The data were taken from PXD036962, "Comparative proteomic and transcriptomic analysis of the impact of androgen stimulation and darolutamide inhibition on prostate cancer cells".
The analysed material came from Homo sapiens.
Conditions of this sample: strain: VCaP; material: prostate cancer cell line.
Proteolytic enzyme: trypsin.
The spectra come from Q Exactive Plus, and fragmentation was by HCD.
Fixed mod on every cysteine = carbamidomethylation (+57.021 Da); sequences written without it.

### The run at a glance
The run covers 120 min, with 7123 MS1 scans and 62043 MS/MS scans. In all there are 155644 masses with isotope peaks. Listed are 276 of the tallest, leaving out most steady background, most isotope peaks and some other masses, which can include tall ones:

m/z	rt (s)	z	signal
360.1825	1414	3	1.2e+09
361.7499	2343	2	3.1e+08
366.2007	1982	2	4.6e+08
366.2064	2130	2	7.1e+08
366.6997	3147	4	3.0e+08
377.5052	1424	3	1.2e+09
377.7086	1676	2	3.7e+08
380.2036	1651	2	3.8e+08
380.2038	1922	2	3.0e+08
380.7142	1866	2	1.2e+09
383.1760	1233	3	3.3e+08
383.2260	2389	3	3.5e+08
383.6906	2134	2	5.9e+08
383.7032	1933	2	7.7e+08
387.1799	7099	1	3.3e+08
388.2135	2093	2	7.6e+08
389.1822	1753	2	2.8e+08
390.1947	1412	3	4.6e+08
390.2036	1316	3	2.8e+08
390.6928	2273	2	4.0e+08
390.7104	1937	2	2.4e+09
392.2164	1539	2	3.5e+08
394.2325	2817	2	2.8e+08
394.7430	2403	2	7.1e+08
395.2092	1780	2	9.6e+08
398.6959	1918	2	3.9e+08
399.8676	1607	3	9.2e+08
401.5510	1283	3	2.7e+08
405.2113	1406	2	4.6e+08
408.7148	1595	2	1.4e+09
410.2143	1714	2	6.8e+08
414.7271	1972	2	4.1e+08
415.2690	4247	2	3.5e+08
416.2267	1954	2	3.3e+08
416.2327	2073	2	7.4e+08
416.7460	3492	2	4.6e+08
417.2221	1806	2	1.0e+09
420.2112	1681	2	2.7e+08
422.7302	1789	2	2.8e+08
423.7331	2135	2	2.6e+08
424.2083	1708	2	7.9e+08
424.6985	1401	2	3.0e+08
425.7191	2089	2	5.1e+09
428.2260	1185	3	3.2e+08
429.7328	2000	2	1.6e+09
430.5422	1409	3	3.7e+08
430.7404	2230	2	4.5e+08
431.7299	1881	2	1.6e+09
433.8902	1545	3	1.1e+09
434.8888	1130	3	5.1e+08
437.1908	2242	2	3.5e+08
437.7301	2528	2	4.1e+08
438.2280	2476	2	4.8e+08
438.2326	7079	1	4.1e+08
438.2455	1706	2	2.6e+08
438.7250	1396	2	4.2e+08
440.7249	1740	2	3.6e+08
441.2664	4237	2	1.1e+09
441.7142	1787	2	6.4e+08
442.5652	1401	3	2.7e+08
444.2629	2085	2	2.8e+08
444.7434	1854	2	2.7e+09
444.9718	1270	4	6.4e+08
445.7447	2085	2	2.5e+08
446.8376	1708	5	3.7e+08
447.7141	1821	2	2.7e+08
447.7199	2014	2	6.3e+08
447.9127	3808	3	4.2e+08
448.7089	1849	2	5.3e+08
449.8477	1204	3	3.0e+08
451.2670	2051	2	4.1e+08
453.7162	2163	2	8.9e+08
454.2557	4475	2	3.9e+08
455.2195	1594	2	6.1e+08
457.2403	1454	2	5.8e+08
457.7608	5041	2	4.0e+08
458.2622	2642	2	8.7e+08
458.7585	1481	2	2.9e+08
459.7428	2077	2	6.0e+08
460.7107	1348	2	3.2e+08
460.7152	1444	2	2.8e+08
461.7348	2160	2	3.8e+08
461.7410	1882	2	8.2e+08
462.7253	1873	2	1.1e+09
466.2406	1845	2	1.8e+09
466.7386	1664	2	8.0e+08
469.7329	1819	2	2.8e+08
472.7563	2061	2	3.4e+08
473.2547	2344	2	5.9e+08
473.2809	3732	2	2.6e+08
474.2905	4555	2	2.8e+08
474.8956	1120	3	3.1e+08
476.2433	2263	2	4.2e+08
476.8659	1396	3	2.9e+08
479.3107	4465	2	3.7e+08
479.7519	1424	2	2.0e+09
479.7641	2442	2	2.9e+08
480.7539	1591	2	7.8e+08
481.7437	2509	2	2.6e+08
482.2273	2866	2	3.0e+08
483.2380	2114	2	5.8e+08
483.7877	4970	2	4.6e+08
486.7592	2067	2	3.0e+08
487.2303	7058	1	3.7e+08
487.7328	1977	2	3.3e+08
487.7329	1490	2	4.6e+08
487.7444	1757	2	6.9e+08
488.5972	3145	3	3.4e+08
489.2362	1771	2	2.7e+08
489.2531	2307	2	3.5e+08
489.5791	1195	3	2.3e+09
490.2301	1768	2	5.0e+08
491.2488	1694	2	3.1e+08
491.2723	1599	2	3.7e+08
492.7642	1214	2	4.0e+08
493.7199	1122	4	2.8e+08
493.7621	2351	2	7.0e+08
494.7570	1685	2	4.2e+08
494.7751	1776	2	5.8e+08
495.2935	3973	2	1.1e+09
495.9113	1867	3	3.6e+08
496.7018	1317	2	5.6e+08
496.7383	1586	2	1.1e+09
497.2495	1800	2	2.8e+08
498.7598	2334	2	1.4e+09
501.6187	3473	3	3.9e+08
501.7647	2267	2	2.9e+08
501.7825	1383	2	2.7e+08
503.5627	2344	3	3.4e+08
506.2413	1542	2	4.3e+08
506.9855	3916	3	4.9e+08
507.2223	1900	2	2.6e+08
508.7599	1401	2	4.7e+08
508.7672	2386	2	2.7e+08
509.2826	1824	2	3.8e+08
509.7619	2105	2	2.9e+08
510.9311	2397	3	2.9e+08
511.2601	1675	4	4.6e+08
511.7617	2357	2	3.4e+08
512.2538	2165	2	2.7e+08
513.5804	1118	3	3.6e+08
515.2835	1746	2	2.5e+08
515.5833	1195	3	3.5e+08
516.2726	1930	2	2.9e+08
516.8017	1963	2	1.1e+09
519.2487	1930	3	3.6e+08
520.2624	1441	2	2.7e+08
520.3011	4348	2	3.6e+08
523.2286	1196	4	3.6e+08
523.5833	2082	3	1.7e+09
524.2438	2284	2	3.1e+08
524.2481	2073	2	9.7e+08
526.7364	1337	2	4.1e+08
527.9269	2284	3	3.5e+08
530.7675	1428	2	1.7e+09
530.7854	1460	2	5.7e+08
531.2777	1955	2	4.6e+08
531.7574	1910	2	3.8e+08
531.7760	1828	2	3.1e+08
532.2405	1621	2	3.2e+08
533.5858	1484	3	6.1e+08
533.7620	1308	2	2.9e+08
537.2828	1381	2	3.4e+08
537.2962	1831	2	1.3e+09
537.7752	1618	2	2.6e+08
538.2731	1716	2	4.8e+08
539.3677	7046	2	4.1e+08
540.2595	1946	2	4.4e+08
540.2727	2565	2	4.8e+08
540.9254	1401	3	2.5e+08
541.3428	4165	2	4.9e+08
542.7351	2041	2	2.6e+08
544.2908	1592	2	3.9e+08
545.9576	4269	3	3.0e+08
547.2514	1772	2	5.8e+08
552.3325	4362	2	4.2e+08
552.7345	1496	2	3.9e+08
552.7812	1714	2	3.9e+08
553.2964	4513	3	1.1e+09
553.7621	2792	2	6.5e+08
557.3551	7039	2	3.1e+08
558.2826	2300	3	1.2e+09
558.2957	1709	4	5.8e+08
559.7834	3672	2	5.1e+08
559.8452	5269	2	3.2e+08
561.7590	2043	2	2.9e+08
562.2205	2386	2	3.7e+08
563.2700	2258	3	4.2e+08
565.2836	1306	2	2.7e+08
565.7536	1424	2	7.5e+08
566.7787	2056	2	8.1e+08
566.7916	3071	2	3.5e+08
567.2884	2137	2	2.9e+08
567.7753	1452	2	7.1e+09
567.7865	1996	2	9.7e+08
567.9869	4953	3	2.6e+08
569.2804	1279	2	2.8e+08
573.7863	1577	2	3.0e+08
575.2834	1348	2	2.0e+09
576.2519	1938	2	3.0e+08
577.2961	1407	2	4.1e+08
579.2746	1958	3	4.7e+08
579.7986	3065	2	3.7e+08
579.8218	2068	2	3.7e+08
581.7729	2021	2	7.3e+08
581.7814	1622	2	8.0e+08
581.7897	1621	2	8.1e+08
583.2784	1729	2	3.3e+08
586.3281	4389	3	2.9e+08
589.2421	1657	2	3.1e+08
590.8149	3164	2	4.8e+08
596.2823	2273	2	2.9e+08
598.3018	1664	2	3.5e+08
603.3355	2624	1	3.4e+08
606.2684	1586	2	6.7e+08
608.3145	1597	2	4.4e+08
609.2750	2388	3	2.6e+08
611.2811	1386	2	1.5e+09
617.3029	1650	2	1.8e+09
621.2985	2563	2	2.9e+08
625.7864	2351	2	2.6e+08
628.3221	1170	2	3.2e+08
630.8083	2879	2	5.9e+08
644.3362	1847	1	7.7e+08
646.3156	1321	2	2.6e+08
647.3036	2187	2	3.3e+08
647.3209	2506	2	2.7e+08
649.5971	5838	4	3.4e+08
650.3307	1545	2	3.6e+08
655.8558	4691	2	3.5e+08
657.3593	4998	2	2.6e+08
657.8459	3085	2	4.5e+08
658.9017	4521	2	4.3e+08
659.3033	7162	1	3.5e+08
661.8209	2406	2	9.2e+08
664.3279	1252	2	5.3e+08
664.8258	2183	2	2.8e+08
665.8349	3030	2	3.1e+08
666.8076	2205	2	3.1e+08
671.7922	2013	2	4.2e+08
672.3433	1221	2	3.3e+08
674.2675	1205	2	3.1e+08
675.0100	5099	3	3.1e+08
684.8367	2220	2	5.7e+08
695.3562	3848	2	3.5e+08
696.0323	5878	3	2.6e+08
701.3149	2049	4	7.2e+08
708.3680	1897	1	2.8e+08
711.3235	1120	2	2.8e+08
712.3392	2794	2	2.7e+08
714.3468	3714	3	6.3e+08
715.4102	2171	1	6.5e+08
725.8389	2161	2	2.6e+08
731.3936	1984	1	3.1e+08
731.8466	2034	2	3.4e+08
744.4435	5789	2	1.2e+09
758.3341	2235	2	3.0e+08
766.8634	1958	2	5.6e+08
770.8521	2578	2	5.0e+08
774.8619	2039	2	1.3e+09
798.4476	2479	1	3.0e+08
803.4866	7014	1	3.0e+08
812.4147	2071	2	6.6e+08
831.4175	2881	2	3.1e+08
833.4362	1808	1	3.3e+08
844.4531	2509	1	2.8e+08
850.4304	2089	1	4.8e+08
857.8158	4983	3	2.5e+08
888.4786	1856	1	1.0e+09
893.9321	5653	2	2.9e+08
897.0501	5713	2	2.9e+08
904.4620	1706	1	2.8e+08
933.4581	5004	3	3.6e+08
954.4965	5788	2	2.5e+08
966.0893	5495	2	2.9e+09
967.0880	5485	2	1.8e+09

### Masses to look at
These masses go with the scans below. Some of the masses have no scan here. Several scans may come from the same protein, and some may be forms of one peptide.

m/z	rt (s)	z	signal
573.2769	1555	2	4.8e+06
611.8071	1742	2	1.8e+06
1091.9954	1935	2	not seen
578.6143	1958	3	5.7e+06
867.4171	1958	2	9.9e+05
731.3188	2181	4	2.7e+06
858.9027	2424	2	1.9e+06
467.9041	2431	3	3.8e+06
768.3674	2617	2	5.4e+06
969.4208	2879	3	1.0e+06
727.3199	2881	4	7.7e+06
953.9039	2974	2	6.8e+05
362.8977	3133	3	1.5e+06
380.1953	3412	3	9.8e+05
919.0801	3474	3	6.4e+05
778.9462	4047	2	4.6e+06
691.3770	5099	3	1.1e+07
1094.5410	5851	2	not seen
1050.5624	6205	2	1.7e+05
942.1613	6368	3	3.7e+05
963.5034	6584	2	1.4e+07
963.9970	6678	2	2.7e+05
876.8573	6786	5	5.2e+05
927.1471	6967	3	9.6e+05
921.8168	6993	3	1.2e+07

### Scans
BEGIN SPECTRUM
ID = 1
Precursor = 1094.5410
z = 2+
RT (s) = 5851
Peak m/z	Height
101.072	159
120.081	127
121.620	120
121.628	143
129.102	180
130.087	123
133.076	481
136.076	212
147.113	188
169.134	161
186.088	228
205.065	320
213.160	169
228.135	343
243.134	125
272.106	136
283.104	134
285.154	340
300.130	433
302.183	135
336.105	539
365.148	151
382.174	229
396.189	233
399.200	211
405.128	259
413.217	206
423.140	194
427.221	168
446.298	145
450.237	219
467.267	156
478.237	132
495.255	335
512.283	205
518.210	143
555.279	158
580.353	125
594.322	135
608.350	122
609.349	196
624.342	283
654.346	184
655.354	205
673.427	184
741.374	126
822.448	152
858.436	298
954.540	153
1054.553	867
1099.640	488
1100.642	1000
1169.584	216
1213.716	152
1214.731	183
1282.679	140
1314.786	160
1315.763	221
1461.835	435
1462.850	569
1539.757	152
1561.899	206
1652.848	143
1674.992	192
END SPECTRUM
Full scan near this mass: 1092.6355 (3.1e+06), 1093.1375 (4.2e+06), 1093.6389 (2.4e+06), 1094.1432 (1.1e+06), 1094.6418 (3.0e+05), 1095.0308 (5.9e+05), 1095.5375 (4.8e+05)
ID: M[Oxidation]GMSIIEQLDPVSFSNYLK
Confidence: 65%
Other candidates: MGM[Oxidation]SIIEQLDPVSFSNYLK (30%)
Too few site-determining ions to place the modification firmly.
Annotation, assuming the first: 101.072 [Imm-Q], 120.081 [Imm-F], 129.102 [y1-H2O], 130.087 [y1-NH3], 136.076 [Imm-Y], 147.113 [y1], 205.065 [b2], 272.106 [b3-CH4SO], 336.105 [b3], 365.148 [internal SNY], 405.128 [b4-H2O], 423.140 [b4], 518.210 [b5-H2O], 624.342 [y5], 858.436 [y7], 1054.553 [y9], 1169.584 [y10], 1282.679 [y11], 1539.757 [y13], 1652.848 [y14]

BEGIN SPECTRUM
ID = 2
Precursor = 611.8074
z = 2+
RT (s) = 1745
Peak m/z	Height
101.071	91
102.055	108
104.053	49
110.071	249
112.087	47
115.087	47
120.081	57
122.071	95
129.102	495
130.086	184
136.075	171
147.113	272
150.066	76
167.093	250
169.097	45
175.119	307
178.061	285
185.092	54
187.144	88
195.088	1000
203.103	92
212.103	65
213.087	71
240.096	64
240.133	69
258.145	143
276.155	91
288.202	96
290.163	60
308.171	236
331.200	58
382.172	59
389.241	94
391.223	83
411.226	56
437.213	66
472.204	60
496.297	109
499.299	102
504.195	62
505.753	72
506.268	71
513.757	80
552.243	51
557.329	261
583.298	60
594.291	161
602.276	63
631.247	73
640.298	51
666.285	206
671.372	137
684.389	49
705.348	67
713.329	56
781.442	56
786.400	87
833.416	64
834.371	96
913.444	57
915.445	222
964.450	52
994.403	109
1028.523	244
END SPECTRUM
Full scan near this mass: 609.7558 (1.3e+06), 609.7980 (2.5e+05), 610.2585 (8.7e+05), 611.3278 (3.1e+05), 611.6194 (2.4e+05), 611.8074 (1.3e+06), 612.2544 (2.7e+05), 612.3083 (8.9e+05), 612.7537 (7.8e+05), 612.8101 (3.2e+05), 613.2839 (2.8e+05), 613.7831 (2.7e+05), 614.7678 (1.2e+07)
ID: GAKKTAEM[Oxidation]NEK
Confidence: 99%
Annotation: 101.071 [a2], 102.055 [Imm-E], 104.053 [Imm-M], 129.102 [y1-H2O], 130.086 [y1-NH3], 147.113 [y1], 240.133 [b3-NH3], 258.145 [y2-H2O], 276.155 [y2], 583.298 [y10^2], 602.276 [y5-CH4SO], 833.416 [b8]

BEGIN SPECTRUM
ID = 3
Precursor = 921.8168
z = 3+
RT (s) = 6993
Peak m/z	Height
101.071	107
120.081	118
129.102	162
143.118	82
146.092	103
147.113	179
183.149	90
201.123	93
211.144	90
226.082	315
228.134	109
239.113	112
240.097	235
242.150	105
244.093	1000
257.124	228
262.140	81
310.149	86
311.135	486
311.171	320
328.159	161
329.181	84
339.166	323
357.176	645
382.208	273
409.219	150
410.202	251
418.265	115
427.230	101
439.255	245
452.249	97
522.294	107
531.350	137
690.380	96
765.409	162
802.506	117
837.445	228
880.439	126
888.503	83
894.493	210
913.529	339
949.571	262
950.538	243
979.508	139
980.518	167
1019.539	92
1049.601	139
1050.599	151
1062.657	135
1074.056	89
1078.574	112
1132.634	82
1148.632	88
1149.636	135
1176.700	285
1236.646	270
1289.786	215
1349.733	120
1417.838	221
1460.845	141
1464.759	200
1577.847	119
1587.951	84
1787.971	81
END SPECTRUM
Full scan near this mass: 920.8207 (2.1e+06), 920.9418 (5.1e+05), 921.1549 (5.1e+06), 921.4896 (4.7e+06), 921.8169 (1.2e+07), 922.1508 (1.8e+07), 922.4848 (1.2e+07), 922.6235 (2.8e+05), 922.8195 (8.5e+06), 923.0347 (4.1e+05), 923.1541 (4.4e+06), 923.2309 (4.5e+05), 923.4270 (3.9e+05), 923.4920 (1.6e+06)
ID: ENILFGMGNPLLDISAVVDKDFLDK
Confidence: 99%
Annotation: 120.081 [Imm-F], 129.102 [y1-H2O], 147.113 [y1], 183.149 [internal PL-CO], 201.123 [internal IS], 211.144 [internal PL], 226.082 [b2-H2O], 228.134 [internal NI], 244.093 [b2], 262.140 [y2], 329.181 [a3], 339.166 [b3-H2O], 357.176 [b3], 382.208 [internal GNPL], 439.255 [internal PLLD], 452.249 [b4-H2O], 522.294 [y4], 765.409 [y6], 837.445 [y15-NH3^2], 880.439 [y7], 894.493 [y16^2], 979.508 [y8], 980.518 [y8 isotope], 1074.056 [y20^2], 1078.574 [y9], 1236.646 [y11], 1349.733 [y12], 1464.759 [y13], 1577.847 [y14], 1787.971 [y16]

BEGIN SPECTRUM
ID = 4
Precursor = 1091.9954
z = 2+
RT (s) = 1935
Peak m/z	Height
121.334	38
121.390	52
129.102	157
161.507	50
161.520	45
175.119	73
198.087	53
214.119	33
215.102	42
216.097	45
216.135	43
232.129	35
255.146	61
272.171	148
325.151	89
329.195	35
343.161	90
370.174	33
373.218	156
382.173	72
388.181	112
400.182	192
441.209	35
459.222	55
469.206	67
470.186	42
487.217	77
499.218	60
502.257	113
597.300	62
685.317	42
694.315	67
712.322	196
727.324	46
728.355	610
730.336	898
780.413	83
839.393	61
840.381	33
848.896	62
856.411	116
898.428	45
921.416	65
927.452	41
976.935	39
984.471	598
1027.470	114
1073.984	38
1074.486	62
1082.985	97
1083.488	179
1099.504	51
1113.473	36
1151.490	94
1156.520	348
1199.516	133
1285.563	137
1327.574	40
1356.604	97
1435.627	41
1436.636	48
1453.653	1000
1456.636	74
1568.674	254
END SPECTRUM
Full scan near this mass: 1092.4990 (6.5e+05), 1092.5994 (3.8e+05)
ID: [Formyl]-VSQGSKDPAEGDGAQPEETPR
Confidence: 85%
Other candidates: other (15%)
Annotation: 175.119 [y1], 198.087 [internal SQ-H2O], 215.102 [b2], 216.097 [internal SQ], 216.135 [internal SK], 255.146 [y2-NH3], 272.171 [y2], 325.151 [b3-H2O], 343.161 [b3], 373.218 [y3], 382.173 [b4-H2O], 388.181 [internal GSKD], 400.182 [b4], 459.222 [a5], 469.206 [b5-H2O], 470.186 [b5-NH3], 487.217 [b5], 502.257 [y4], 597.300 [b6-H2O], 712.322 [b7-H2O], 727.324 [y14^2], 728.355 [y6], 730.336 [b7], 839.393 [y7-NH3], 840.381 [y16-NH3^2], 848.896 [y16^2], 856.411 [y7], 898.428 [b9], 927.452 [y8], 984.471 [y9], 1027.470 [b10], 1082.985 [precursor-H2O^2], 1083.488 [precursor-NH3^2], 1099.504 [y10], 1156.520 [y11], 1199.516 [b12], 1285.563 [y12], 1327.574 [b14], 1356.604 [y13], 1435.627 [y14-H2O], 1436.636 [y14-NH3], 1453.653 [y14], 1568.674 [y15]

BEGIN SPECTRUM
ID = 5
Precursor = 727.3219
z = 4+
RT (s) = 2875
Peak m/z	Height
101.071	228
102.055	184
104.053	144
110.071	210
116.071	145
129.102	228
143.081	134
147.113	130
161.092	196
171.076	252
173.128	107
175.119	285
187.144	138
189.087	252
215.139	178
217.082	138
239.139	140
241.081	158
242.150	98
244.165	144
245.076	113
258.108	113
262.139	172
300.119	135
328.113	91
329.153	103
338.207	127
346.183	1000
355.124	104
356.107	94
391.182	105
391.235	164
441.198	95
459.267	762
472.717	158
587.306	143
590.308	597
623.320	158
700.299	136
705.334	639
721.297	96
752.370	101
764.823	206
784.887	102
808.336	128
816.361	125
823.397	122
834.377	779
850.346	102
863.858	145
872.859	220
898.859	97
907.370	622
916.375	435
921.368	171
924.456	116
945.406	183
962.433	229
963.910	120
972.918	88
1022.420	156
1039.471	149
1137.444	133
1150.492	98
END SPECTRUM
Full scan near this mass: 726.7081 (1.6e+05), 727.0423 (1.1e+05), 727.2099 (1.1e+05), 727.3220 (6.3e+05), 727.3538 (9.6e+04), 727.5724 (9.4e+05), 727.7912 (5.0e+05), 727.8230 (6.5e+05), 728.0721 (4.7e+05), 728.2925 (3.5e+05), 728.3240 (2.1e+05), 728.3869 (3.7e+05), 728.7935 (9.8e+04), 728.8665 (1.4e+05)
ID: LTDTSKDEENHEESESLQEDMLGNR
Confidence: 99%
Annotation: 101.071 [Imm-Q], 102.055 [Imm-E], 104.053 [Imm-M], 110.071 [Imm-H], 161.092 [internal TS-CO], 171.076 [internal TS-H2O], 175.119 [y1], 187.144 [a2], 189.087 [internal TS], 215.139 [b2], 217.082 [internal TD], 242.150 [internal LQ], 245.076 [internal DE], 258.108 [internal QE], 329.153 [y3-NH3], 346.183 [y3], 459.267 [y4], 472.717 [y8-H2O^2], 590.308 [y5], 700.299 [b12^2], 705.334 [y6], 764.823 [b13^2], 808.336 [b14^2], 816.361 [y7-H2O], 834.377 [y7], 863.858 [b15-H2O^2], 872.859 [b15^2], 907.370 [b16-H2O^2], 916.375 [b16^2], 945.406 [y8-NH3], 962.433 [y8], 963.910 [b17-H2O^2], 972.918 [b17^2]

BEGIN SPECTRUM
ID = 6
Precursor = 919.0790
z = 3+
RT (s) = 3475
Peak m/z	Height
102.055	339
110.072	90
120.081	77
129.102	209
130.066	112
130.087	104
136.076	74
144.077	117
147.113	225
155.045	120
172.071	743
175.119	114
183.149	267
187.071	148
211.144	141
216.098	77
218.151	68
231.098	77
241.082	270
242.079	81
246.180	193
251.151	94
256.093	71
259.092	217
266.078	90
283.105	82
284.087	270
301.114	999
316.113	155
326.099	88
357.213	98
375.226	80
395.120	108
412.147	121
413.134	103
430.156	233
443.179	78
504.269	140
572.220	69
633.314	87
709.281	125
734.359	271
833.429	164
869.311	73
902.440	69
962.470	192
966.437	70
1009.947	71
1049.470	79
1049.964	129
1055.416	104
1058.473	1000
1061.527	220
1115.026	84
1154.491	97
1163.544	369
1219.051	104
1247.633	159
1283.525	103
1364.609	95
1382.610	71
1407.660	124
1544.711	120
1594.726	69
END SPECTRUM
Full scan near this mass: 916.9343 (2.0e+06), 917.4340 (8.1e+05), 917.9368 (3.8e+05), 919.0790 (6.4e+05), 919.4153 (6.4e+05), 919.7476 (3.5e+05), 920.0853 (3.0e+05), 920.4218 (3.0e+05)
ID: NGEEPLPSEEEHCSVVEVTEEEVK
Confidence: 99%
Annotation: 102.055 [Imm-E], 110.072 [Imm-H], 129.102 [y1-H2O], 130.087 [y1-NH3], 144.077 [a2], 147.113 [y1], 155.045 [b2-NH3], 172.071 [b2], 183.149 [internal PL-CO], 187.071 [internal GE], 211.144 [internal PL], 231.098 [internal TE], 241.082 [internal EE-H2O], 246.180 [y2], 259.092 [internal EE], 283.105 [b3-H2O], 284.087 [b3-NH3], 301.114 [b3], 316.113 [internal GEE], 357.213 [y3-H2O], 375.226 [y3], 412.147 [b4-H2O], 413.134 [b4-NH3], 430.156 [b4], 443.179 [internal PSEE], 504.269 [y4], 572.220 [internal PSEEE], 633.314 [y5], 709.281 [internal PSEEEH], 734.359 [y6], 833.429 [y7], 962.470 [y8], 966.437 [y16^2], 1009.947 [y17^2], 1049.470 [y18-H2O^2], 1049.964 [y18-NH3^2], 1058.473 [y18^2], 1061.527 [y9], 1115.026 [y19^2], 1163.544 [y20^2], 1219.051 [y21-H2O^2], 1247.633 [y11], 1407.660 [y12], 1544.711 [y13]

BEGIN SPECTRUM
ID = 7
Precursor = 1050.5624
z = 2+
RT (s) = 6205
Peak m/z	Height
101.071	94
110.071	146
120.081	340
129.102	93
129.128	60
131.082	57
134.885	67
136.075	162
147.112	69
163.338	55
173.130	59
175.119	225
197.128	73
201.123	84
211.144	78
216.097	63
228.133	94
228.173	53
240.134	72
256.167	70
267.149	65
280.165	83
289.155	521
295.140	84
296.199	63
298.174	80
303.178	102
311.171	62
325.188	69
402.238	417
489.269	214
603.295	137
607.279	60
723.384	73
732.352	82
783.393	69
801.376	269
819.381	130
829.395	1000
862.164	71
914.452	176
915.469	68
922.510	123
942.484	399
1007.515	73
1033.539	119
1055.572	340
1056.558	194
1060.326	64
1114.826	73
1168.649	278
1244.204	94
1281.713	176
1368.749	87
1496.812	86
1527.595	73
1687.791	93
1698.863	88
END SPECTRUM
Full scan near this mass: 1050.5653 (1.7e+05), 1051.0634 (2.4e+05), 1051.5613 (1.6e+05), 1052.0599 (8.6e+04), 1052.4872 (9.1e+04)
ID: [Formyl]-FLLSDQSLLLLPEYHQR
Confidence: 90%
Annotation: 101.071 [Imm-Q], 110.071 [Imm-H], 120.081 [Imm-F], 136.075 [Imm-Y], 173.130 [internal LS-CO], 175.119 [y1], 201.123 [internal LS], 211.144 [internal LP], 216.097 [internal QS], 289.155 [b2], 303.178 [y2], 402.238 [b3], 489.269 [b4], 603.295 [y4], 732.352 [b6], 801.376 [b7-H2O], 819.381 [b7], 829.395 [y6], 914.452 [b8-H2O], 942.484 [y7], 1055.572 [y8], 1168.649 [y9], 1281.713 [y10], 1368.749 [y11], 1496.812 [y12], 1698.863 [y14]

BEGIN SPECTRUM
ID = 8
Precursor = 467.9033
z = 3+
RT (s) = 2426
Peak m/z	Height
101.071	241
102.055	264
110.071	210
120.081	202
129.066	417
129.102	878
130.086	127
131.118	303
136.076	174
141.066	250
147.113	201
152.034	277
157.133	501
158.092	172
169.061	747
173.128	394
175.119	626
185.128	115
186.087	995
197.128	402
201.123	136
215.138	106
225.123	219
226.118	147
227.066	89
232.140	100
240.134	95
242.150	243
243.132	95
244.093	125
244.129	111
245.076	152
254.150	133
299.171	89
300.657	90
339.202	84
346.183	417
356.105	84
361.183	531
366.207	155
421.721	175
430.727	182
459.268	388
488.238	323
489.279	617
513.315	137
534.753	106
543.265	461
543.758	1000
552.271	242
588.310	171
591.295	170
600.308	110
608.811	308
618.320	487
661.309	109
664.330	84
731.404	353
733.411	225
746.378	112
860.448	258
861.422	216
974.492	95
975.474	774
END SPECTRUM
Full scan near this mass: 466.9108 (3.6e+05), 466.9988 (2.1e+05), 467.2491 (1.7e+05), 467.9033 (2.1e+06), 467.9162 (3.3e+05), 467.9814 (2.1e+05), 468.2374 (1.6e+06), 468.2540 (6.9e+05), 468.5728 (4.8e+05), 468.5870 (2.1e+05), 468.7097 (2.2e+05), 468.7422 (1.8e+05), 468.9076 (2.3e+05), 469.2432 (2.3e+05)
ID: GQLQDELEKGER
Confidence: 99%
Annotation: 101.071 [Imm-Q], 102.055 [Imm-E], 158.092 [a2], 169.061 [b2-NH3], 175.119 [y1], 186.087 [b2], 215.138 [internal EL-CO], 225.123 [internal EL-H2O], 227.066 [internal DE-H2O], 242.150 [internal QL], 243.132 [internal EL], 244.093 [internal QD], 245.076 [internal DE], 299.171 [b3], 300.657 [y5-H2O^2], 361.183 [y3], 366.207 [y6^2], 421.721 [y7-H2O^2], 430.727 [y7^2], 488.238 [y8^2], 489.279 [y4], 543.265 [y9-H2O^2], 543.758 [y9-NH3^2], 552.271 [y9^2], 600.308 [y5-H2O], 608.811 [y10^2], 618.320 [y5], 664.330 [y11-NH3^2], 731.404 [y6], 860.448 [y7], 975.474 [y8]

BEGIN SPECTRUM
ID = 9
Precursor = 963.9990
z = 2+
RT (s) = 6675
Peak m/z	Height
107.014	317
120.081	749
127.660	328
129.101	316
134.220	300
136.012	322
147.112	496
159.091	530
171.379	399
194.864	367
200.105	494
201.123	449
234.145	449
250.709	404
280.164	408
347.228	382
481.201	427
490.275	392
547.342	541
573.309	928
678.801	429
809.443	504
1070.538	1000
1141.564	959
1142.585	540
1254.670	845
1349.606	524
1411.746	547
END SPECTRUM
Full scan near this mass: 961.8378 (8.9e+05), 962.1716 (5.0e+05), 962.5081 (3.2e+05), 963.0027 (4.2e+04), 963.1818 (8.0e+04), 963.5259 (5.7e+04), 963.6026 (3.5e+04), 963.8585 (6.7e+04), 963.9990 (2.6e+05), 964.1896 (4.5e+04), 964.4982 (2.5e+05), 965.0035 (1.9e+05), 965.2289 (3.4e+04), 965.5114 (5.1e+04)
ID: AGATSEGVLANFFN[Deamidated]SLLSK
Confidence: 85%
Other candidates: other (15%)
Annotation: 120.081 [Imm-F], 129.101 [y1-H2O], 147.112 [y1], 200.105 [b3], 234.145 [y2], 347.228 [y3], 547.342 [y5], 809.443 [y7], 1070.538 [y9], 1254.670 [y11]

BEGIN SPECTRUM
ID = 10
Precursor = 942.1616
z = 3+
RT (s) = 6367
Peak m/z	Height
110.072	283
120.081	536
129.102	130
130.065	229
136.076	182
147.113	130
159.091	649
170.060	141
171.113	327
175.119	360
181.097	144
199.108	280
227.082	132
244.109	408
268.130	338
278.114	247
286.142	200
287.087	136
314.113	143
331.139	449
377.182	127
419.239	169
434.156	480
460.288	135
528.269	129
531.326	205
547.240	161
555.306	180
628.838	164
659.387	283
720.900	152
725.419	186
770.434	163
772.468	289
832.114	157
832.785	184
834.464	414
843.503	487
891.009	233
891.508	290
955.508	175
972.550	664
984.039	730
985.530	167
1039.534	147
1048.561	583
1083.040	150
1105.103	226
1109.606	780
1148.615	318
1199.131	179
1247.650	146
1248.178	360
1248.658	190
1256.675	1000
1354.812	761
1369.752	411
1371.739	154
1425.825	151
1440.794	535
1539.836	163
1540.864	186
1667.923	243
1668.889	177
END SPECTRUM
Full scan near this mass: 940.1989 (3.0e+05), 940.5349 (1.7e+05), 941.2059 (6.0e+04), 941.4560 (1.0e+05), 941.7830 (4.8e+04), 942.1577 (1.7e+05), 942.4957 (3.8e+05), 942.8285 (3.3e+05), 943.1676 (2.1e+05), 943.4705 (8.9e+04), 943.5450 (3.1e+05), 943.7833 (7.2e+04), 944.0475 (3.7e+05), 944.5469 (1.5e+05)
ID: WGSPTSLEGELGAVAIFHEALQATALR
Confidence: 99%
Annotation: 110.072 [Imm-H], 120.081 [Imm-F], 159.091 [Imm-W], 171.113 [internal LG], 175.119 [y1], 181.097 [internal PT-H2O], 199.108 [internal PT], 244.109 [b2], 268.130 [internal SPT-H2O], 286.142 [internal SPT], 331.139 [b3], 460.288 [y4], 528.269 [internal PTSLE], 531.326 [y5], 555.306 [y10^2], 628.838 [y11^2], 659.387 [y6], 720.900 [y13^2], 770.434 [y14^2], 772.468 [y7], 832.114 [y24^3], 834.464 [y16^2], 843.503 [y8], 891.009 [y17^2], 891.508 [y17^2 isotope], 972.550 [y9], 984.039 [y19^2], 1048.561 [y20^2], 1105.103 [y21^2], 1109.606 [y10], 1148.615 [y22^2], 1199.131 [y23^2], 1256.675 [y11], 1369.752 [y12], 1440.794 [y13], 1667.923 [y16]

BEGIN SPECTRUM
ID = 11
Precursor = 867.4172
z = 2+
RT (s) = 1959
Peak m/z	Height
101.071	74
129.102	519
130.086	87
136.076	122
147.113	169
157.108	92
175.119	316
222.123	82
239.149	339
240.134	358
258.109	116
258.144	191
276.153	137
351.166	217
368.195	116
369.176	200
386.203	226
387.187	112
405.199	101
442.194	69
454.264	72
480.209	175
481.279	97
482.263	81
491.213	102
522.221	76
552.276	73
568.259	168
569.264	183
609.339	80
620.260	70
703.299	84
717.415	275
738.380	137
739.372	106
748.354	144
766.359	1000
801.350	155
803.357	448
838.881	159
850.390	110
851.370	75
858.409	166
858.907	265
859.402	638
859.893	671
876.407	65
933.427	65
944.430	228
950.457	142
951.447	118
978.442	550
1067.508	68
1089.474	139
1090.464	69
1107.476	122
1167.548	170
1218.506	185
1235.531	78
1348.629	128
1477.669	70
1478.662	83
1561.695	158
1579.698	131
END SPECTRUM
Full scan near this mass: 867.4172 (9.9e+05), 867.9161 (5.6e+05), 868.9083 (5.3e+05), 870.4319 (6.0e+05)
ID: QKEIQEPDPTYEEK
Confidence: 99%
Annotation: 101.071 [a1], 129.102 [y1-H2O], 130.086 [y1-NH3], 136.076 [Imm-Y], 147.113 [y1], 239.149 [b2-H2O], 240.134 [b2-NH3], 258.109 [internal QE], 258.144 [y2-H2O], 276.153 [y2], 368.195 [b3-H2O], 369.176 [b3-NH3], 386.203 [b3], 387.187 [y3-H2O], 405.199 [y3], 481.279 [b4-H2O], 482.263 [b4-NH3], 491.213 [internal PTYE], 568.259 [y4], 609.339 [b5-H2O], 620.260 [internal PTYEE], 738.380 [b6-H2O], 739.372 [b6-NH3], 748.354 [y6-H2O], 766.359 [y6], 858.409 [precursor-H2O^2], 858.907 [precursor-NH3^2], 950.457 [b8-H2O], 951.447 [b8-NH3], 978.442 [y8], 1089.474 [y9-H2O], 1090.464 [y9-NH3], 1107.476 [y9], 1218.506 [y10-NH3], 1235.531 [y10], 1348.629 [y11], 1477.669 [y12], 1478.662 [y12 isotope]

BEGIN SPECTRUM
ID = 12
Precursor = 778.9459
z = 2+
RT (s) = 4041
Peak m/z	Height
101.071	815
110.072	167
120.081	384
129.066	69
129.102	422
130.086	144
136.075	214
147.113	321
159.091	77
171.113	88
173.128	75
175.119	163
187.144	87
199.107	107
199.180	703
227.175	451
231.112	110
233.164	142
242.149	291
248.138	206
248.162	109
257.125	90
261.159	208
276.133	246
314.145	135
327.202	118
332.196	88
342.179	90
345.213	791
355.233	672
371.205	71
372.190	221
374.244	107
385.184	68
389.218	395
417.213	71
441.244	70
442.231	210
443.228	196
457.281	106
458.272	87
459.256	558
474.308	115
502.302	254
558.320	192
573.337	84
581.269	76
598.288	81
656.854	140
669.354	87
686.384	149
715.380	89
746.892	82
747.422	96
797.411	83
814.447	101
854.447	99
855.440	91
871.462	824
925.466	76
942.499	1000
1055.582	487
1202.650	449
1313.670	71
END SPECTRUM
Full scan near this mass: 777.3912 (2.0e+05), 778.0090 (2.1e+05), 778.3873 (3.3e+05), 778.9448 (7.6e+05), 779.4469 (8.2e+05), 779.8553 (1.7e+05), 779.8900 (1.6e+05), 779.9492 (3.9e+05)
ID: LLQFLAGQQVNPTK
Confidence: 99%
Annotation: 101.071 [Imm-Q], 120.081 [Imm-F], 129.066 [internal AG], 129.102 [y1-H2O], 130.086 [y1-NH3], 147.113 [y1], 171.113 [internal PT-CO], 199.107 [internal PT], 199.180 [a2], 227.175 [b2], 233.164 [internal FL-CO], 242.149 [internal LQ], 248.138 [internal QF-CO], 248.162 [y2], 257.125 [internal QQ], 261.159 [internal FL], 276.133 [internal QF], 314.145 [internal GQQ], 327.202 [y3-H2O], 332.196 [internal FLA], 342.179 [internal QVN], 345.213 [y3], 355.233 [b3], 385.184 [internal AGQQ], 389.218 [internal LQF], 441.244 [y4-H2O], 442.231 [y4-NH3], 459.256 [y4], 474.308 [a4], 502.302 [b4], 558.320 [y5], 656.854 [y12-H2O^2], 669.354 [y6-NH3], 686.384 [y6], 797.411 [y7-NH3], 814.447 [y7], 871.462 [y8], 925.466 [y9-NH3], 942.499 [y9], 1055.582 [y10], 1202.650 [y11]

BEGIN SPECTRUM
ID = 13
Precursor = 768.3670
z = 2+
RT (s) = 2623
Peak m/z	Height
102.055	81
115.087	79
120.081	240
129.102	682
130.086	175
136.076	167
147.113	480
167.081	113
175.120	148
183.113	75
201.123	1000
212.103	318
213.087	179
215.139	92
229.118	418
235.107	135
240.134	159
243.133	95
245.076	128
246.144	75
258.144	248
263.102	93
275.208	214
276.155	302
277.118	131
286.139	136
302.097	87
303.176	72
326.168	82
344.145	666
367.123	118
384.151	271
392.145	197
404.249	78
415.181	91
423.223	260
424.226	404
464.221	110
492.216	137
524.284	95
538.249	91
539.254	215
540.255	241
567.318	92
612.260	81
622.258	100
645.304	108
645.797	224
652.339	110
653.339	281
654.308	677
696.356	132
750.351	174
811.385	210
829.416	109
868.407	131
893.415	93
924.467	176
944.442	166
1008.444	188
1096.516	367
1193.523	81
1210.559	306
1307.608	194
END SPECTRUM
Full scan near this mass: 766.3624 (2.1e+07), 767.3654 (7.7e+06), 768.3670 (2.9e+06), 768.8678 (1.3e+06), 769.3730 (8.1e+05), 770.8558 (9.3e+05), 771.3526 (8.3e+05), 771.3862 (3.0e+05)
ID: DLPNGDIDEYEKK
Confidence: 99%
Annotation: 102.055 [Imm-E], 129.102 [y1-H2O], 130.086 [y1-NH3], 136.076 [Imm-Y], 147.113 [y1], 201.123 [a2], 212.103 [internal PN], 229.118 [b2], 240.134 [internal EK-H2O], 245.076 [internal DE], 258.144 [internal EK], 275.208 [y2], 326.168 [b3], 344.145 [internal DID], 384.151 [internal PNGD], 404.249 [y3], 567.318 [y4], 612.260 [b6], 645.304 [y11-H2O^2], 645.797 [y11-NH3^2], 654.308 [y11^2], 696.356 [y5], 811.385 [y6], 924.467 [y7], 1096.516 [y9], 1193.523 [y10-NH3], 1210.559 [y10], 1307.608 [y11]
Further peaks fit a co-eluting peptide: IGDELDSNM[Oxidation]ELQR (2+), giving 175.120 [y1], 286.139 [b3], 303.176 [y2], 415.181 [b4], 893.415 [y7], 1008.444 [y8]

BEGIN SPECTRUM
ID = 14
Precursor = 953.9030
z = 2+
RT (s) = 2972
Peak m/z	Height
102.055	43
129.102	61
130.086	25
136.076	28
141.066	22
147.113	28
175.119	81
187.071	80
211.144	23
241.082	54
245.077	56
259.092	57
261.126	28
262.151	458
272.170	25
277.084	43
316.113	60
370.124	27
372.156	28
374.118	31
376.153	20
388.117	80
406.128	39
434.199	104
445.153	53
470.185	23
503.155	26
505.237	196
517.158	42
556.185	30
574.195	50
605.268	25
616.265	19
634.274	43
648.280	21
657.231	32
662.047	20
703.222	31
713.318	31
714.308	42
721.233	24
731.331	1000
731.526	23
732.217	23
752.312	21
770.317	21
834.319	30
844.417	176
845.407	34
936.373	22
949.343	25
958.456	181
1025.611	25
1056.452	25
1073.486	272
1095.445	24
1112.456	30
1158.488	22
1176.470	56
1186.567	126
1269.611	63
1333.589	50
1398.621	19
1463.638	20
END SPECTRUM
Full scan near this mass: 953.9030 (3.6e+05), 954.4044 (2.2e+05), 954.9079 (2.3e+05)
ID: ADEEEM[Oxidation]LDNLPEAGDSR
Confidence: 99%
Annotation: 102.055 [Imm-E], 175.119 [y1], 187.071 [b2], 211.144 [internal LP], 241.082 [internal EE-H2O], 245.077 [internal DE], 259.092 [internal EE], 261.126 [internal M[Oxidation]L], 262.151 [y2], 277.084 [internal EM[Oxidation]], 316.113 [b3], 374.118 [internal DEE], 376.153 [internal M[Oxidation]LD], 388.117 [internal EEM[Oxidation]-H2O], 406.128 [internal EEM[Oxidation]], 434.199 [y4], 445.153 [b4], 470.185 [internal PEAGD], 505.237 [y5], 556.185 [b5-H2O], 574.195 [b5], 616.265 [y6-H2O], 634.274 [y6], 657.231 [b6-CH4SO], 703.222 [b6-H2O], 713.318 [y7-H2O], 714.308 [y7-NH3], 721.233 [b6], 731.331 [y7], 770.317 [b7-CH4SO], 834.319 [b7], 844.417 [y8], 949.343 [b8], 958.456 [y9], 1056.452 [y10-NH3], 1073.486 [y10], 1176.470 [b10], 1186.567 [y11], 1269.611 [y12-CH4SO]

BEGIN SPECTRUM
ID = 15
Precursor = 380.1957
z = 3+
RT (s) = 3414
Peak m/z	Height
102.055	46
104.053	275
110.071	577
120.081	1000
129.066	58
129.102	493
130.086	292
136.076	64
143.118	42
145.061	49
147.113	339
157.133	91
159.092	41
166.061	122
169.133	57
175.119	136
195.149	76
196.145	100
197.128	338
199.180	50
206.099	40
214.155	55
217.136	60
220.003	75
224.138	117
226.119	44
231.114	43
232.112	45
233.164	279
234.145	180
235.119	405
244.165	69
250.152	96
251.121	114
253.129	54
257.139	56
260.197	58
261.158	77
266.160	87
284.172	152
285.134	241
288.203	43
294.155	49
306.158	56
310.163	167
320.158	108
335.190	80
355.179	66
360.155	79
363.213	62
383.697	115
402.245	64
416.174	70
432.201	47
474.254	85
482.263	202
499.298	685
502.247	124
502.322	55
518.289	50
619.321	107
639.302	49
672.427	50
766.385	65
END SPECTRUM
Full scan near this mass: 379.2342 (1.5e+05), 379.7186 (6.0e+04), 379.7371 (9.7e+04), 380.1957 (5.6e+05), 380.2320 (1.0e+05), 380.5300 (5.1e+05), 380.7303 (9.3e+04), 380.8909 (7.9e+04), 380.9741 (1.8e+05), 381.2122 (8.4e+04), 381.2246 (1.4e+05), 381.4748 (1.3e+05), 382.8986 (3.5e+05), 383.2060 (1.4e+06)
ID: QLMFHFTSK
Confidence: 99%
Annotation: 104.053 [Imm-M], 110.071 [Imm-H], 120.081 [Imm-F], 129.102 [y1-H2O], 130.086 [y1-NH3], 147.113 [y1], 159.092 [y3-H2O^2], 214.155 [a2], 224.138 [b2-H2O], 234.145 [y2], 257.139 [internal FH-CO], 285.134 [internal FH], 310.163 [y5^2], 320.158 [b5-H2O^2], 335.190 [y3], 355.179 [b3-H2O], 383.697 [y6^2], 416.174 [internal MFH], 432.201 [internal FHF], 482.263 [y4], 502.247 [b4-H2O], 619.321 [y5], 639.302 [b5-H2O], 766.385 [y6]

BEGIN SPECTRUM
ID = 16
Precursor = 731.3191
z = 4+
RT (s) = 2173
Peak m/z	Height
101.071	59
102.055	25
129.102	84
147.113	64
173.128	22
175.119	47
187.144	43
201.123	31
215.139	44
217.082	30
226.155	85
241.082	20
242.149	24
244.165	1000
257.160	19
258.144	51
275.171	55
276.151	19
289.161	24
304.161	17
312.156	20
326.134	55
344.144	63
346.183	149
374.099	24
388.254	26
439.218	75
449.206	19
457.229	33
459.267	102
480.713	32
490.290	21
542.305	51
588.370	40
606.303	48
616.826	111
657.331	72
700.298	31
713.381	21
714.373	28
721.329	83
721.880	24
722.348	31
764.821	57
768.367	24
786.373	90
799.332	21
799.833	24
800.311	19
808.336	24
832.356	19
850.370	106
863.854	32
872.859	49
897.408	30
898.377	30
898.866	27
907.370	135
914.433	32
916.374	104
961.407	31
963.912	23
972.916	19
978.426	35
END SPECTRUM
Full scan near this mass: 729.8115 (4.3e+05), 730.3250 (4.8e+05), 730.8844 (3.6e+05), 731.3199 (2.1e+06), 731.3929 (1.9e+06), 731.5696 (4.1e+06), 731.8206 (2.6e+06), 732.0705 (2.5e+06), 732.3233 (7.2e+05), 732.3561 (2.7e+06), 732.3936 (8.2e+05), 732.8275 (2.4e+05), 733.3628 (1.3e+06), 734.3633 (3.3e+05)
Relative to scan 5, the neutral mass is about 15.99 Da heavier. The peaks in common include scan 5's b13^2, b14^2, b15^2, b16^2, b17^2, y1, y3 and y4. Moved by the same mass: scan 5's y5 to 606.303, y6 to 721.329, y7 to 850.370, y8 to 978.426.
ID: LTDTSKDEENHEESESLQEDM[Oxidation]LGNR
Confidence: 99%
Annotation: 101.071 [Imm-Q], 102.055 [Imm-E], 175.119 [y1], 187.144 [a2], 215.139 [b2], 289.161 [y2], 312.156 [b3-H2O], 346.183 [y3], 459.267 [y4], 480.713 [y8-H2O^2], 542.305 [y5-CH4SO], 606.303 [y5], 657.331 [y6-CH4SO], 700.298 [b12^2], 721.329 [y6], 764.821 [b13^2], 786.373 [y7-CH4SO], 799.332 [b14-H2O^2], 799.833 [b14-H2O^2 isotope], 808.336 [b14^2], 832.356 [y7-H2O], 850.370 [y7], 863.854 [b15-H2O^2], 872.859 [b15^2], 907.370 [b16-H2O^2], 914.433 [y8-CH4SO], 916.374 [b16^2], 961.407 [y8-NH3], 963.912 [b17-H2O^2], 972.916 [b17^2], 978.426 [y8]

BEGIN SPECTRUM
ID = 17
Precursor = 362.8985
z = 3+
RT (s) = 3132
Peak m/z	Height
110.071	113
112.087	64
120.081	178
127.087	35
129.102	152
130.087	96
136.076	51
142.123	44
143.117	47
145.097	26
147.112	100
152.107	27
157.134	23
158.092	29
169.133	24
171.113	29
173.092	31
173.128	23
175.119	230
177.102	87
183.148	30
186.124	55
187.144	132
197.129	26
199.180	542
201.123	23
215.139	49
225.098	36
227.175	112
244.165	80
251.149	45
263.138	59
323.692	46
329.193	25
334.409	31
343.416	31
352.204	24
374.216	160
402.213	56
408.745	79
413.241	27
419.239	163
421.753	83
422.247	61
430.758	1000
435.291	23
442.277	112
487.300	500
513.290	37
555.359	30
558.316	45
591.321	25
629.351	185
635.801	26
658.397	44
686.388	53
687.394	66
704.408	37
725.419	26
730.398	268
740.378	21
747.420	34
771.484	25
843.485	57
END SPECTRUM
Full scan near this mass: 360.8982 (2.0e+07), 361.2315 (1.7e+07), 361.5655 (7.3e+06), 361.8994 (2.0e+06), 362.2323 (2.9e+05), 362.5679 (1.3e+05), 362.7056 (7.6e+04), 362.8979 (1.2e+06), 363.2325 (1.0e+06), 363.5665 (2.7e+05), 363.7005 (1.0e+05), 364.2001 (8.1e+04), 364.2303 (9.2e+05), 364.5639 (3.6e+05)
ID: IILTARPFR
Confidence: 95%
Annotation: 112.087 [Imm-R-NH3], 120.081 [Imm-F], 145.097 [internal TA-CO], 158.092 [y1-NH3], 173.092 [internal TA], 175.119 [y1], 187.144 [internal LT-CO], 197.129 [internal LT-H2O], 199.180 [a2], 215.139 [internal LT], 227.175 [b2], 323.692 [y5^2], 329.193 [internal TAR], 374.216 [y6^2], 402.213 [y3-NH3], 419.239 [y3], 421.753 [y7-H2O^2], 422.247 [y7-NH3^2], 430.758 [y7^2], 442.277 [internal LTAR], 487.300 [y8^2], 558.316 [y4-NH3], 629.351 [y5-NH3], 730.398 [y6-NH3], 747.420 [y6], 843.485 [y7-NH3]

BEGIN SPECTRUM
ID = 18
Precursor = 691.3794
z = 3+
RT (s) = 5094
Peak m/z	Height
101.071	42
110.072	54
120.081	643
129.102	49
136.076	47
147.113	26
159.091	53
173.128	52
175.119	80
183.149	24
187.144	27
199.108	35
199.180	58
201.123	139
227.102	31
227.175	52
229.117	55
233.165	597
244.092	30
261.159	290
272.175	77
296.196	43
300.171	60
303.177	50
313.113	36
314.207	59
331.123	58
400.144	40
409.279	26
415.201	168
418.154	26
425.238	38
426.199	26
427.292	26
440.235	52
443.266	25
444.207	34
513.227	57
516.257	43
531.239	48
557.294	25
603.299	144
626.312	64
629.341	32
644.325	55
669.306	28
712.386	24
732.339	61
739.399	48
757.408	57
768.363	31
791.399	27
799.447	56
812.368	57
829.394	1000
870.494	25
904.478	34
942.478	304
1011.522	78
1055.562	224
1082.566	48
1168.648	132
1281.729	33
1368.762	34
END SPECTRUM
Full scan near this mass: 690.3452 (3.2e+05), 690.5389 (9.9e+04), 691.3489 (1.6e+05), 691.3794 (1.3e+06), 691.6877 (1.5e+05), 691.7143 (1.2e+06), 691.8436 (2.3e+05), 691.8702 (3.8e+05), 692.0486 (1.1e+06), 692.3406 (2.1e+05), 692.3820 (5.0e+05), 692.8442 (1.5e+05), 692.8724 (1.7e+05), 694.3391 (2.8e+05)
Compared with scan 7, the neutral mass is about 27.99 Da lighter. Recurring here: that scan's y2, y4, y6, y7, y8, y9, y10 and y11. Moved by the same mass: that scan's b2 to 261.159, b7 to 791.399.
ID: FLLSDQSLLLLPEYHQR
Confidence: 99%
Annotation: 101.071 [Imm-Q], 110.072 [Imm-H], 120.081 [Imm-F], 136.076 [Imm-Y], 173.128 [internal LS-CO], 175.119 [y1], 199.108 [internal PE-CO], 199.180 [internal LL-CO], 201.123 [internal LS], 227.102 [internal PE], 227.175 [internal LL], 233.165 [a2], 244.092 [internal DQ], 261.159 [b2], 296.196 [internal LLS-H2O], 303.177 [y2], 313.113 [internal SDQ-H2O], 314.207 [internal LLS], 331.123 [internal SDQ], 415.201 [y6^2], 418.154 [internal SDQS], 427.292 [internal SLLL], 440.235 [y3], 443.266 [b4-H2O], 444.207 [internal LSDQ], 603.299 [y4], 732.339 [y5], 791.399 [b7], 812.368 [y6-NH3], 829.394 [y6], 904.478 [b8], 942.478 [y7], 1055.562 [y8], 1168.648 [y9], 1281.729 [y10], 1368.762 [y11]

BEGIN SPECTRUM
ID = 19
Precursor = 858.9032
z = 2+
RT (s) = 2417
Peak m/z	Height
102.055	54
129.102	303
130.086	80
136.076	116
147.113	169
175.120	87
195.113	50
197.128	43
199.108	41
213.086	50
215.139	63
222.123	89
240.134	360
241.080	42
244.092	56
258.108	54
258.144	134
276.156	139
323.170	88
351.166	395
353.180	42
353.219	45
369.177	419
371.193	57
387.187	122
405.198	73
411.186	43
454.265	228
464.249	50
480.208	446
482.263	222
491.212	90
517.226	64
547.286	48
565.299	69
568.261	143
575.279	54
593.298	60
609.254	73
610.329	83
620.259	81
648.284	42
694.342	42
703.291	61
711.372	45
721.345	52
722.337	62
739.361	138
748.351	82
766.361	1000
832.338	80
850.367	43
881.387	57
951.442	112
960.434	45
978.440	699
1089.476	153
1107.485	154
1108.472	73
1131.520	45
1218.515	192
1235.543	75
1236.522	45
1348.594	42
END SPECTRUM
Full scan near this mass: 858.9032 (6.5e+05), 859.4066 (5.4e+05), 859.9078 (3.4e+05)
Relative to scan 11, this peptide measures about 17.03 Da lighter. Recurring here: scan 11's y1, y2, y3, y4, y6, y8, y9 and y10. Shifted by that mass: that scan's b3 to 369.177.
ID: [Gln->pyro-Glu]-QKEIQEPDPTYEEK
Confidence: 99%
Annotation: 102.055 [Imm-E], 129.102 [y1-H2O], 130.086 [y1-NH3], 136.076 [Imm-Y], 147.113 [y1], 199.108 [internal PT], 213.086 [internal PD], 222.123 [b2-H2O], 240.134 [b2], 258.108 [internal QE], 258.144 [y2-H2O], 276.156 [y2], 351.166 [b3-H2O], 353.180 [internal EIQ-H2O], 369.177 [b3], 371.193 [internal EIQ], 387.187 [y3-H2O], 405.198 [y3], 411.186 [internal PDPT], 454.265 [a4], 464.249 [b4-H2O], 482.263 [b4], 491.212 [internal PTYE], 568.261 [y4], 575.279 [b10^2], 593.298 [b5-NH3], 620.259 [internal PTYEE], 703.291 [internal PDPTYE], 711.372 [a6], 721.345 [b6-H2O], 722.337 [b6-NH3], 739.361 [b6], 748.351 [y6-H2O], 766.361 [y6], 881.387 [y7], 951.442 [b8], 960.434 [y8-H2O], 978.440 [y8], 1089.476 [y9-H2O], 1107.485 [y9], 1218.515 [y10-NH3], 1235.543 [y10]

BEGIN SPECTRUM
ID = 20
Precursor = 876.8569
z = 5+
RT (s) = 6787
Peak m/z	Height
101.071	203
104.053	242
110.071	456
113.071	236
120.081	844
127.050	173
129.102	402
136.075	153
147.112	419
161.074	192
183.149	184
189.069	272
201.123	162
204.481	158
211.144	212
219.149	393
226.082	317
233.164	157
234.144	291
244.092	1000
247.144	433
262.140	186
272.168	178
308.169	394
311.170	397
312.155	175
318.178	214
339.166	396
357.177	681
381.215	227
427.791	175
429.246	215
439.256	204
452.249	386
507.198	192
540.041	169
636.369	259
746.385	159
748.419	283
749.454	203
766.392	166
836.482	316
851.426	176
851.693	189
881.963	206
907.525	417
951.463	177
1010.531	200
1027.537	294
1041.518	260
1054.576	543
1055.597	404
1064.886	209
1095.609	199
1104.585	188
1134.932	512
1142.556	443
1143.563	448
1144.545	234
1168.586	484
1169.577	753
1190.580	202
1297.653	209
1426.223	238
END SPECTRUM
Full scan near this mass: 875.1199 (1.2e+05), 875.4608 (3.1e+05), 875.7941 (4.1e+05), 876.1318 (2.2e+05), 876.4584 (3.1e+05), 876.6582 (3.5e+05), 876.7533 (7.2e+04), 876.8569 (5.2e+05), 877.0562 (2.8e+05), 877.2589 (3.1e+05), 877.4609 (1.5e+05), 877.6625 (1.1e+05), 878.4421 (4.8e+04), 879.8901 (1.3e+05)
ID: ENILFGMGNPLLDISAVVDKDFLDKYSLKPNDQILAEDK via the M+2 peak
Confidence: 45%
Other candidates: ENILFGMGN[Deamidated]PLLDISAVVDKDFLDKYSLKPNDQILAEDK via the M+1 peak (10%); other (45%)
A deamidated peptide is hard to tell from a heavier isotope of the unmodified one.
Annotation, assuming the first: 101.071 [Imm-Q], 104.053 [Imm-M], 120.081 [Imm-F], 129.102 [y1-H2O], 136.075 [Imm-Y], 147.112 [y1], 226.082 [b2-H2O], 244.092 [b2], 262.140 [y2], 318.178 [internal LFG], 339.166 [b3-H2O], 357.177 [b3], 439.256 [internal PLLD], 452.249 [b4-H2O], 1064.886 [y28^3], 1134.932 [y30^3], 1142.556 [y10], 1143.563 [y10 isotope], 1168.586 [b11-H2O], 1169.577 [b11-NH3], 1297.653 [y22^2], 1426.223 [y25^2]

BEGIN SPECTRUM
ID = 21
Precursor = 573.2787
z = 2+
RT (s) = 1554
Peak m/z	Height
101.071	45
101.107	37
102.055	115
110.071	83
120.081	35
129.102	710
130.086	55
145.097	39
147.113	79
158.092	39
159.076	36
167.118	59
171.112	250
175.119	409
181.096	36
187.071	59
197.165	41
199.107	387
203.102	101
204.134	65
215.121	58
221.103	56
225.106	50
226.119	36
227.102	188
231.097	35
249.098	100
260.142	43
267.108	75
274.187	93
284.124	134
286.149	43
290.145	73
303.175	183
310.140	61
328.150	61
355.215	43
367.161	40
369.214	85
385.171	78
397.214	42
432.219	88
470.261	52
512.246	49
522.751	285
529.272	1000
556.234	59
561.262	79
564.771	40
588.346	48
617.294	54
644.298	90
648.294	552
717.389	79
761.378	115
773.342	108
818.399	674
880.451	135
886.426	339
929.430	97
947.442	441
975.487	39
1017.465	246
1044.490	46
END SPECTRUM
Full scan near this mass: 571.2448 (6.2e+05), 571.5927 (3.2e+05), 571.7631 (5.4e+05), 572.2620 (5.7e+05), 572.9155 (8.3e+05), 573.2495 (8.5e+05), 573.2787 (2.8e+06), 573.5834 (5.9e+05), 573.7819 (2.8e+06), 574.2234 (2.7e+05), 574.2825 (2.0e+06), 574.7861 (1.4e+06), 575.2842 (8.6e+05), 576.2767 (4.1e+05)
ID: TPEGISEEQR
Confidence: 99%
Annotation: 101.071 [Imm-Q], 102.055 [Imm-E], 158.092 [y1-NH3], 159.076 [internal EG-CO], 171.112 [a2], 175.119 [y1], 181.096 [b2-H2O], 187.071 [internal EG], 199.107 [b2], 227.102 [internal PE], 284.124 [internal PEG], 286.149 [y2-NH3], 303.175 [y2], 310.140 [b3-H2O], 328.150 [b3], 367.161 [b4-H2O], 385.171 [b4], 432.219 [y3], 522.751 [y9^2], 561.262 [y4], 648.294 [y5], 761.378 [y6], 818.399 [y7], 929.430 [y8-H2O], 947.442 [y8], 1044.490 [y9]
Further peaks fit a co-eluting peptide: KMLEDPQER (2+), giving 260.142 [b2], 529.272 [y4], 617.294 [b5], 644.298 [y5], 773.342 [y6], 886.426 [y7], 1017.465 [y8]

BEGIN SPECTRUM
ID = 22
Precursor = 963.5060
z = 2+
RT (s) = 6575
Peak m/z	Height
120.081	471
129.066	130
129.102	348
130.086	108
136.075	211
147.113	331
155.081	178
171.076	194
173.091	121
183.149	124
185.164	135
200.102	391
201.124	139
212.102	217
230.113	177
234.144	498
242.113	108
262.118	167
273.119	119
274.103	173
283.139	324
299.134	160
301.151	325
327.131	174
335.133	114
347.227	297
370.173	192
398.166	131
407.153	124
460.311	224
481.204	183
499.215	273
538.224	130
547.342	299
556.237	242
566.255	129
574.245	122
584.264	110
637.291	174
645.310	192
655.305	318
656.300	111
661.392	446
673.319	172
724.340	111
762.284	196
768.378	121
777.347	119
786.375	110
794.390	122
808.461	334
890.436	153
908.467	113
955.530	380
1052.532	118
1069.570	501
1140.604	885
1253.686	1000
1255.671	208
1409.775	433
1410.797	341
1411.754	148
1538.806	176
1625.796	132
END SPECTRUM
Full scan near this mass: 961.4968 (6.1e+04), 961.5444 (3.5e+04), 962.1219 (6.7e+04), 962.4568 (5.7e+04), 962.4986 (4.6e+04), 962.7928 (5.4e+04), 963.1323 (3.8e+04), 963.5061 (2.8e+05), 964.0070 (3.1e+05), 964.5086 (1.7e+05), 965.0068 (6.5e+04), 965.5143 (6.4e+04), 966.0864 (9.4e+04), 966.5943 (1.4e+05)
Relative to scan 9, this peptide measures about 0.99 Da lighter. Recurring here: that scan's b3, y1, y2, y3 and y5. Shifted by that mass: that scan's y7 to 808.461, y9 to 1069.570, y11 to 1253.686.
ID: AGATSEGVLANFFNSLLSK
Confidence: 99%
Annotation: 120.081 [Imm-F], 129.066 [b2], 129.102 [y1-H2O], 130.086 [y1-NH3], 147.113 [y1], 155.081 [internal AT-H2O], 173.091 [internal AT], 200.102 [b3], 201.124 [internal SL], 212.102 [internal GAT-H2O], 230.113 [internal GAT], 234.144 [y2], 262.118 [internal NF], 274.103 [internal SEG], 283.139 [b4-H2O], 301.151 [b4], 347.227 [y3], 370.173 [b5-H2O], 460.311 [y4], 499.215 [b6-H2O], 547.342 [y5], 556.237 [b7-H2O], 574.245 [b7], 655.305 [b8-H2O], 661.392 [y6], 673.319 [b8], 768.378 [b9-H2O], 808.461 [y7], 955.530 [y8], 1052.532 [y9-NH3], 1069.570 [y9], 1140.604 [y10], 1253.686 [y11], 1409.775 [y13], 1538.806 [y14]

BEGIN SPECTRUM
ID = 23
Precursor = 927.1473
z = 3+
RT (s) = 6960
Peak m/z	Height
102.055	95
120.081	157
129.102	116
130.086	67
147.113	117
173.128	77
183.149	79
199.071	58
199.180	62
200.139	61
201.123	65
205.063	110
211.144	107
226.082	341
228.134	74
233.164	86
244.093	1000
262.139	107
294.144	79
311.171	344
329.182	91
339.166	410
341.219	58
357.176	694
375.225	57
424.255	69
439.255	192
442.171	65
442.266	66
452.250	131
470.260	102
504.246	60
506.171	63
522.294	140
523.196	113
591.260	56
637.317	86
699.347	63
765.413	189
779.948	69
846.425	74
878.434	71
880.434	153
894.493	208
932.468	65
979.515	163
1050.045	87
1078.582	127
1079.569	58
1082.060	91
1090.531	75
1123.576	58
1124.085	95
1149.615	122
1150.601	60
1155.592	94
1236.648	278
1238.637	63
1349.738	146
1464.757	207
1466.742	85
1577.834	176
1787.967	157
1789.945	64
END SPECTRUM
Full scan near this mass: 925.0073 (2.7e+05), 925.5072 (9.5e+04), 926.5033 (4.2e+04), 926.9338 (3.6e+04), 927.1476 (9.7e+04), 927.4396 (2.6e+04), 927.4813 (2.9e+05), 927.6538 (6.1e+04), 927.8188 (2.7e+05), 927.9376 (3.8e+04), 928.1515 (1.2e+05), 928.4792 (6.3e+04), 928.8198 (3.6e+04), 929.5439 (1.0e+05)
Relative to scan 3, this peptide measures about 15.99 Da heavier. The peaks in common include scan 3's y8, y9, y11, y12, y13, y14, y16 and y16^2. Moved by the same mass, divided by the ion's charge: that scan's y20^2 to 1082.060.
ID: ENILFGM[Oxidation]GNPLLDISAVVDKDFLDK
Confidence: 99%
Annotation: 102.055 [a1], 120.081 [Imm-F], 129.102 [y1-H2O], 130.086 [y1-NH3], 147.113 [y1], 173.128 [internal IS-CO], 183.149 [internal PL-CO], 200.139 [internal NI-CO], 201.123 [internal IS], 205.063 [internal GM[Oxidation]], 211.144 [internal PL], 226.082 [b2-H2O], 228.134 [internal NI], 244.093 [b2], 262.139 [y2], 329.182 [a3], 339.166 [b3-H2O], 341.219 [internal NIL], 357.176 [b3], 375.225 [y3], 439.255 [internal PLLD], 442.266 [a4], 452.250 [b4-H2O], 470.260 [b4], 522.294 [y4], 637.317 [y5], 765.413 [y6], 880.434 [y7], 894.493 [y16^2], 979.515 [y8], 1078.582 [y9], 1082.060 [y20^2], 1149.615 [y10], 1155.592 [y21^2], 1236.648 [y11], 1349.738 [y12], 1464.757 [y13], 1577.834 [y14], 1787.967 [y16]

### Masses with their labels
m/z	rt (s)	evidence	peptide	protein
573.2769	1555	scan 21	TPEGISEEQR	PHLDB2
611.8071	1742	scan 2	GAKKTAEM[Oxidation]NEK	SMARCA5
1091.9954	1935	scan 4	[Formyl]-VSQGSKDPAEGDGAQPEETPR	GANAB
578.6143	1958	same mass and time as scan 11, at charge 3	QKEIQEPDPTYEEK	SMARCA5
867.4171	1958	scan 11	QKEIQEPDPTYEEK	SMARCA5
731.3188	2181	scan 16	LTDTSKDEENHEESESLQEDM[Oxidation]LGNR	CCAR1
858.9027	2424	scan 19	[Gln->pyro-Glu]-QKEIQEPDPTYEEK	SMARCA5
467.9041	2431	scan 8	GQLQDELEKGER	ERC1
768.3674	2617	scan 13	DLPNGDIDEYEKK	DDX50
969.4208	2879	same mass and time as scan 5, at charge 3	LTDTSKDEENHEESESLQEDMLGNR	CCAR1
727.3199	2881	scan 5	LTDTSKDEENHEESESLQEDMLGNR	CCAR1
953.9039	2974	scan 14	ADEEEM[Oxidation]LDNLPEAGDSR	UBE2T
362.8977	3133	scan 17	IILTARPFR	GANAB
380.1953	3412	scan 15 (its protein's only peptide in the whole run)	QLMFHFTSK	MT-CO3 (rests on one peptide)
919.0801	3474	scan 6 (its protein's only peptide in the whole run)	NGEEPLPSEEEHCSVVEVTEEEVK	CAMKK1 (rests on one peptide)
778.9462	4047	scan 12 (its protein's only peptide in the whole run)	LLQFLAGQQVNPTK	HUS1 (rests on one peptide)
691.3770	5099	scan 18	FLLSDQSLLLLPEYHQR	SKIC2
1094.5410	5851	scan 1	M[Oxidation]GMSIIEQLDPVSFSNYLK (site uncertain)	MEMO1
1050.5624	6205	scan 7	[Formyl]-FLLSDQSLLLLPEYHQR	SKIC2
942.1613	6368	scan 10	WGSPTSLEGELGAVAIFHEALQATALR	NBEAL2
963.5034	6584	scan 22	AGATSEGVLANFFNSLLSK	DYNC1LI1
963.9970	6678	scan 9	AGATSEGVLANFFN[Deamidated]SLLSK	DYNC1LI1
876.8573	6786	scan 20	ENILFGMGNPLLDISAVVDKDFLDKYSLKPNDQILAEDK via the M+2 peak (only a guess)	ADK, if the peptide is right
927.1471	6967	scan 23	ENILFGM[Oxidation]GNPLLDISAVVDKDFLDK	ADK
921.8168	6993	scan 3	ENILFGMGNPLLDISAVVDKDFLDK	ADK

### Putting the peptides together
- Scans 2, 11 and 19: 2 peptides of SWI/SNF-related matrix-associated actin-dependent regulator of chromatin subfamily A member 5 (SMARCA5, O60264). These scans cover residues 70-83 and 681-691 of its 1052 residues.
- Scans 4 and 17: 2 peptides of Neutral alpha-glucosidase AB (GANAB, Q14697). These scans cover residues 149-157 and 186-206 of its 944 residues.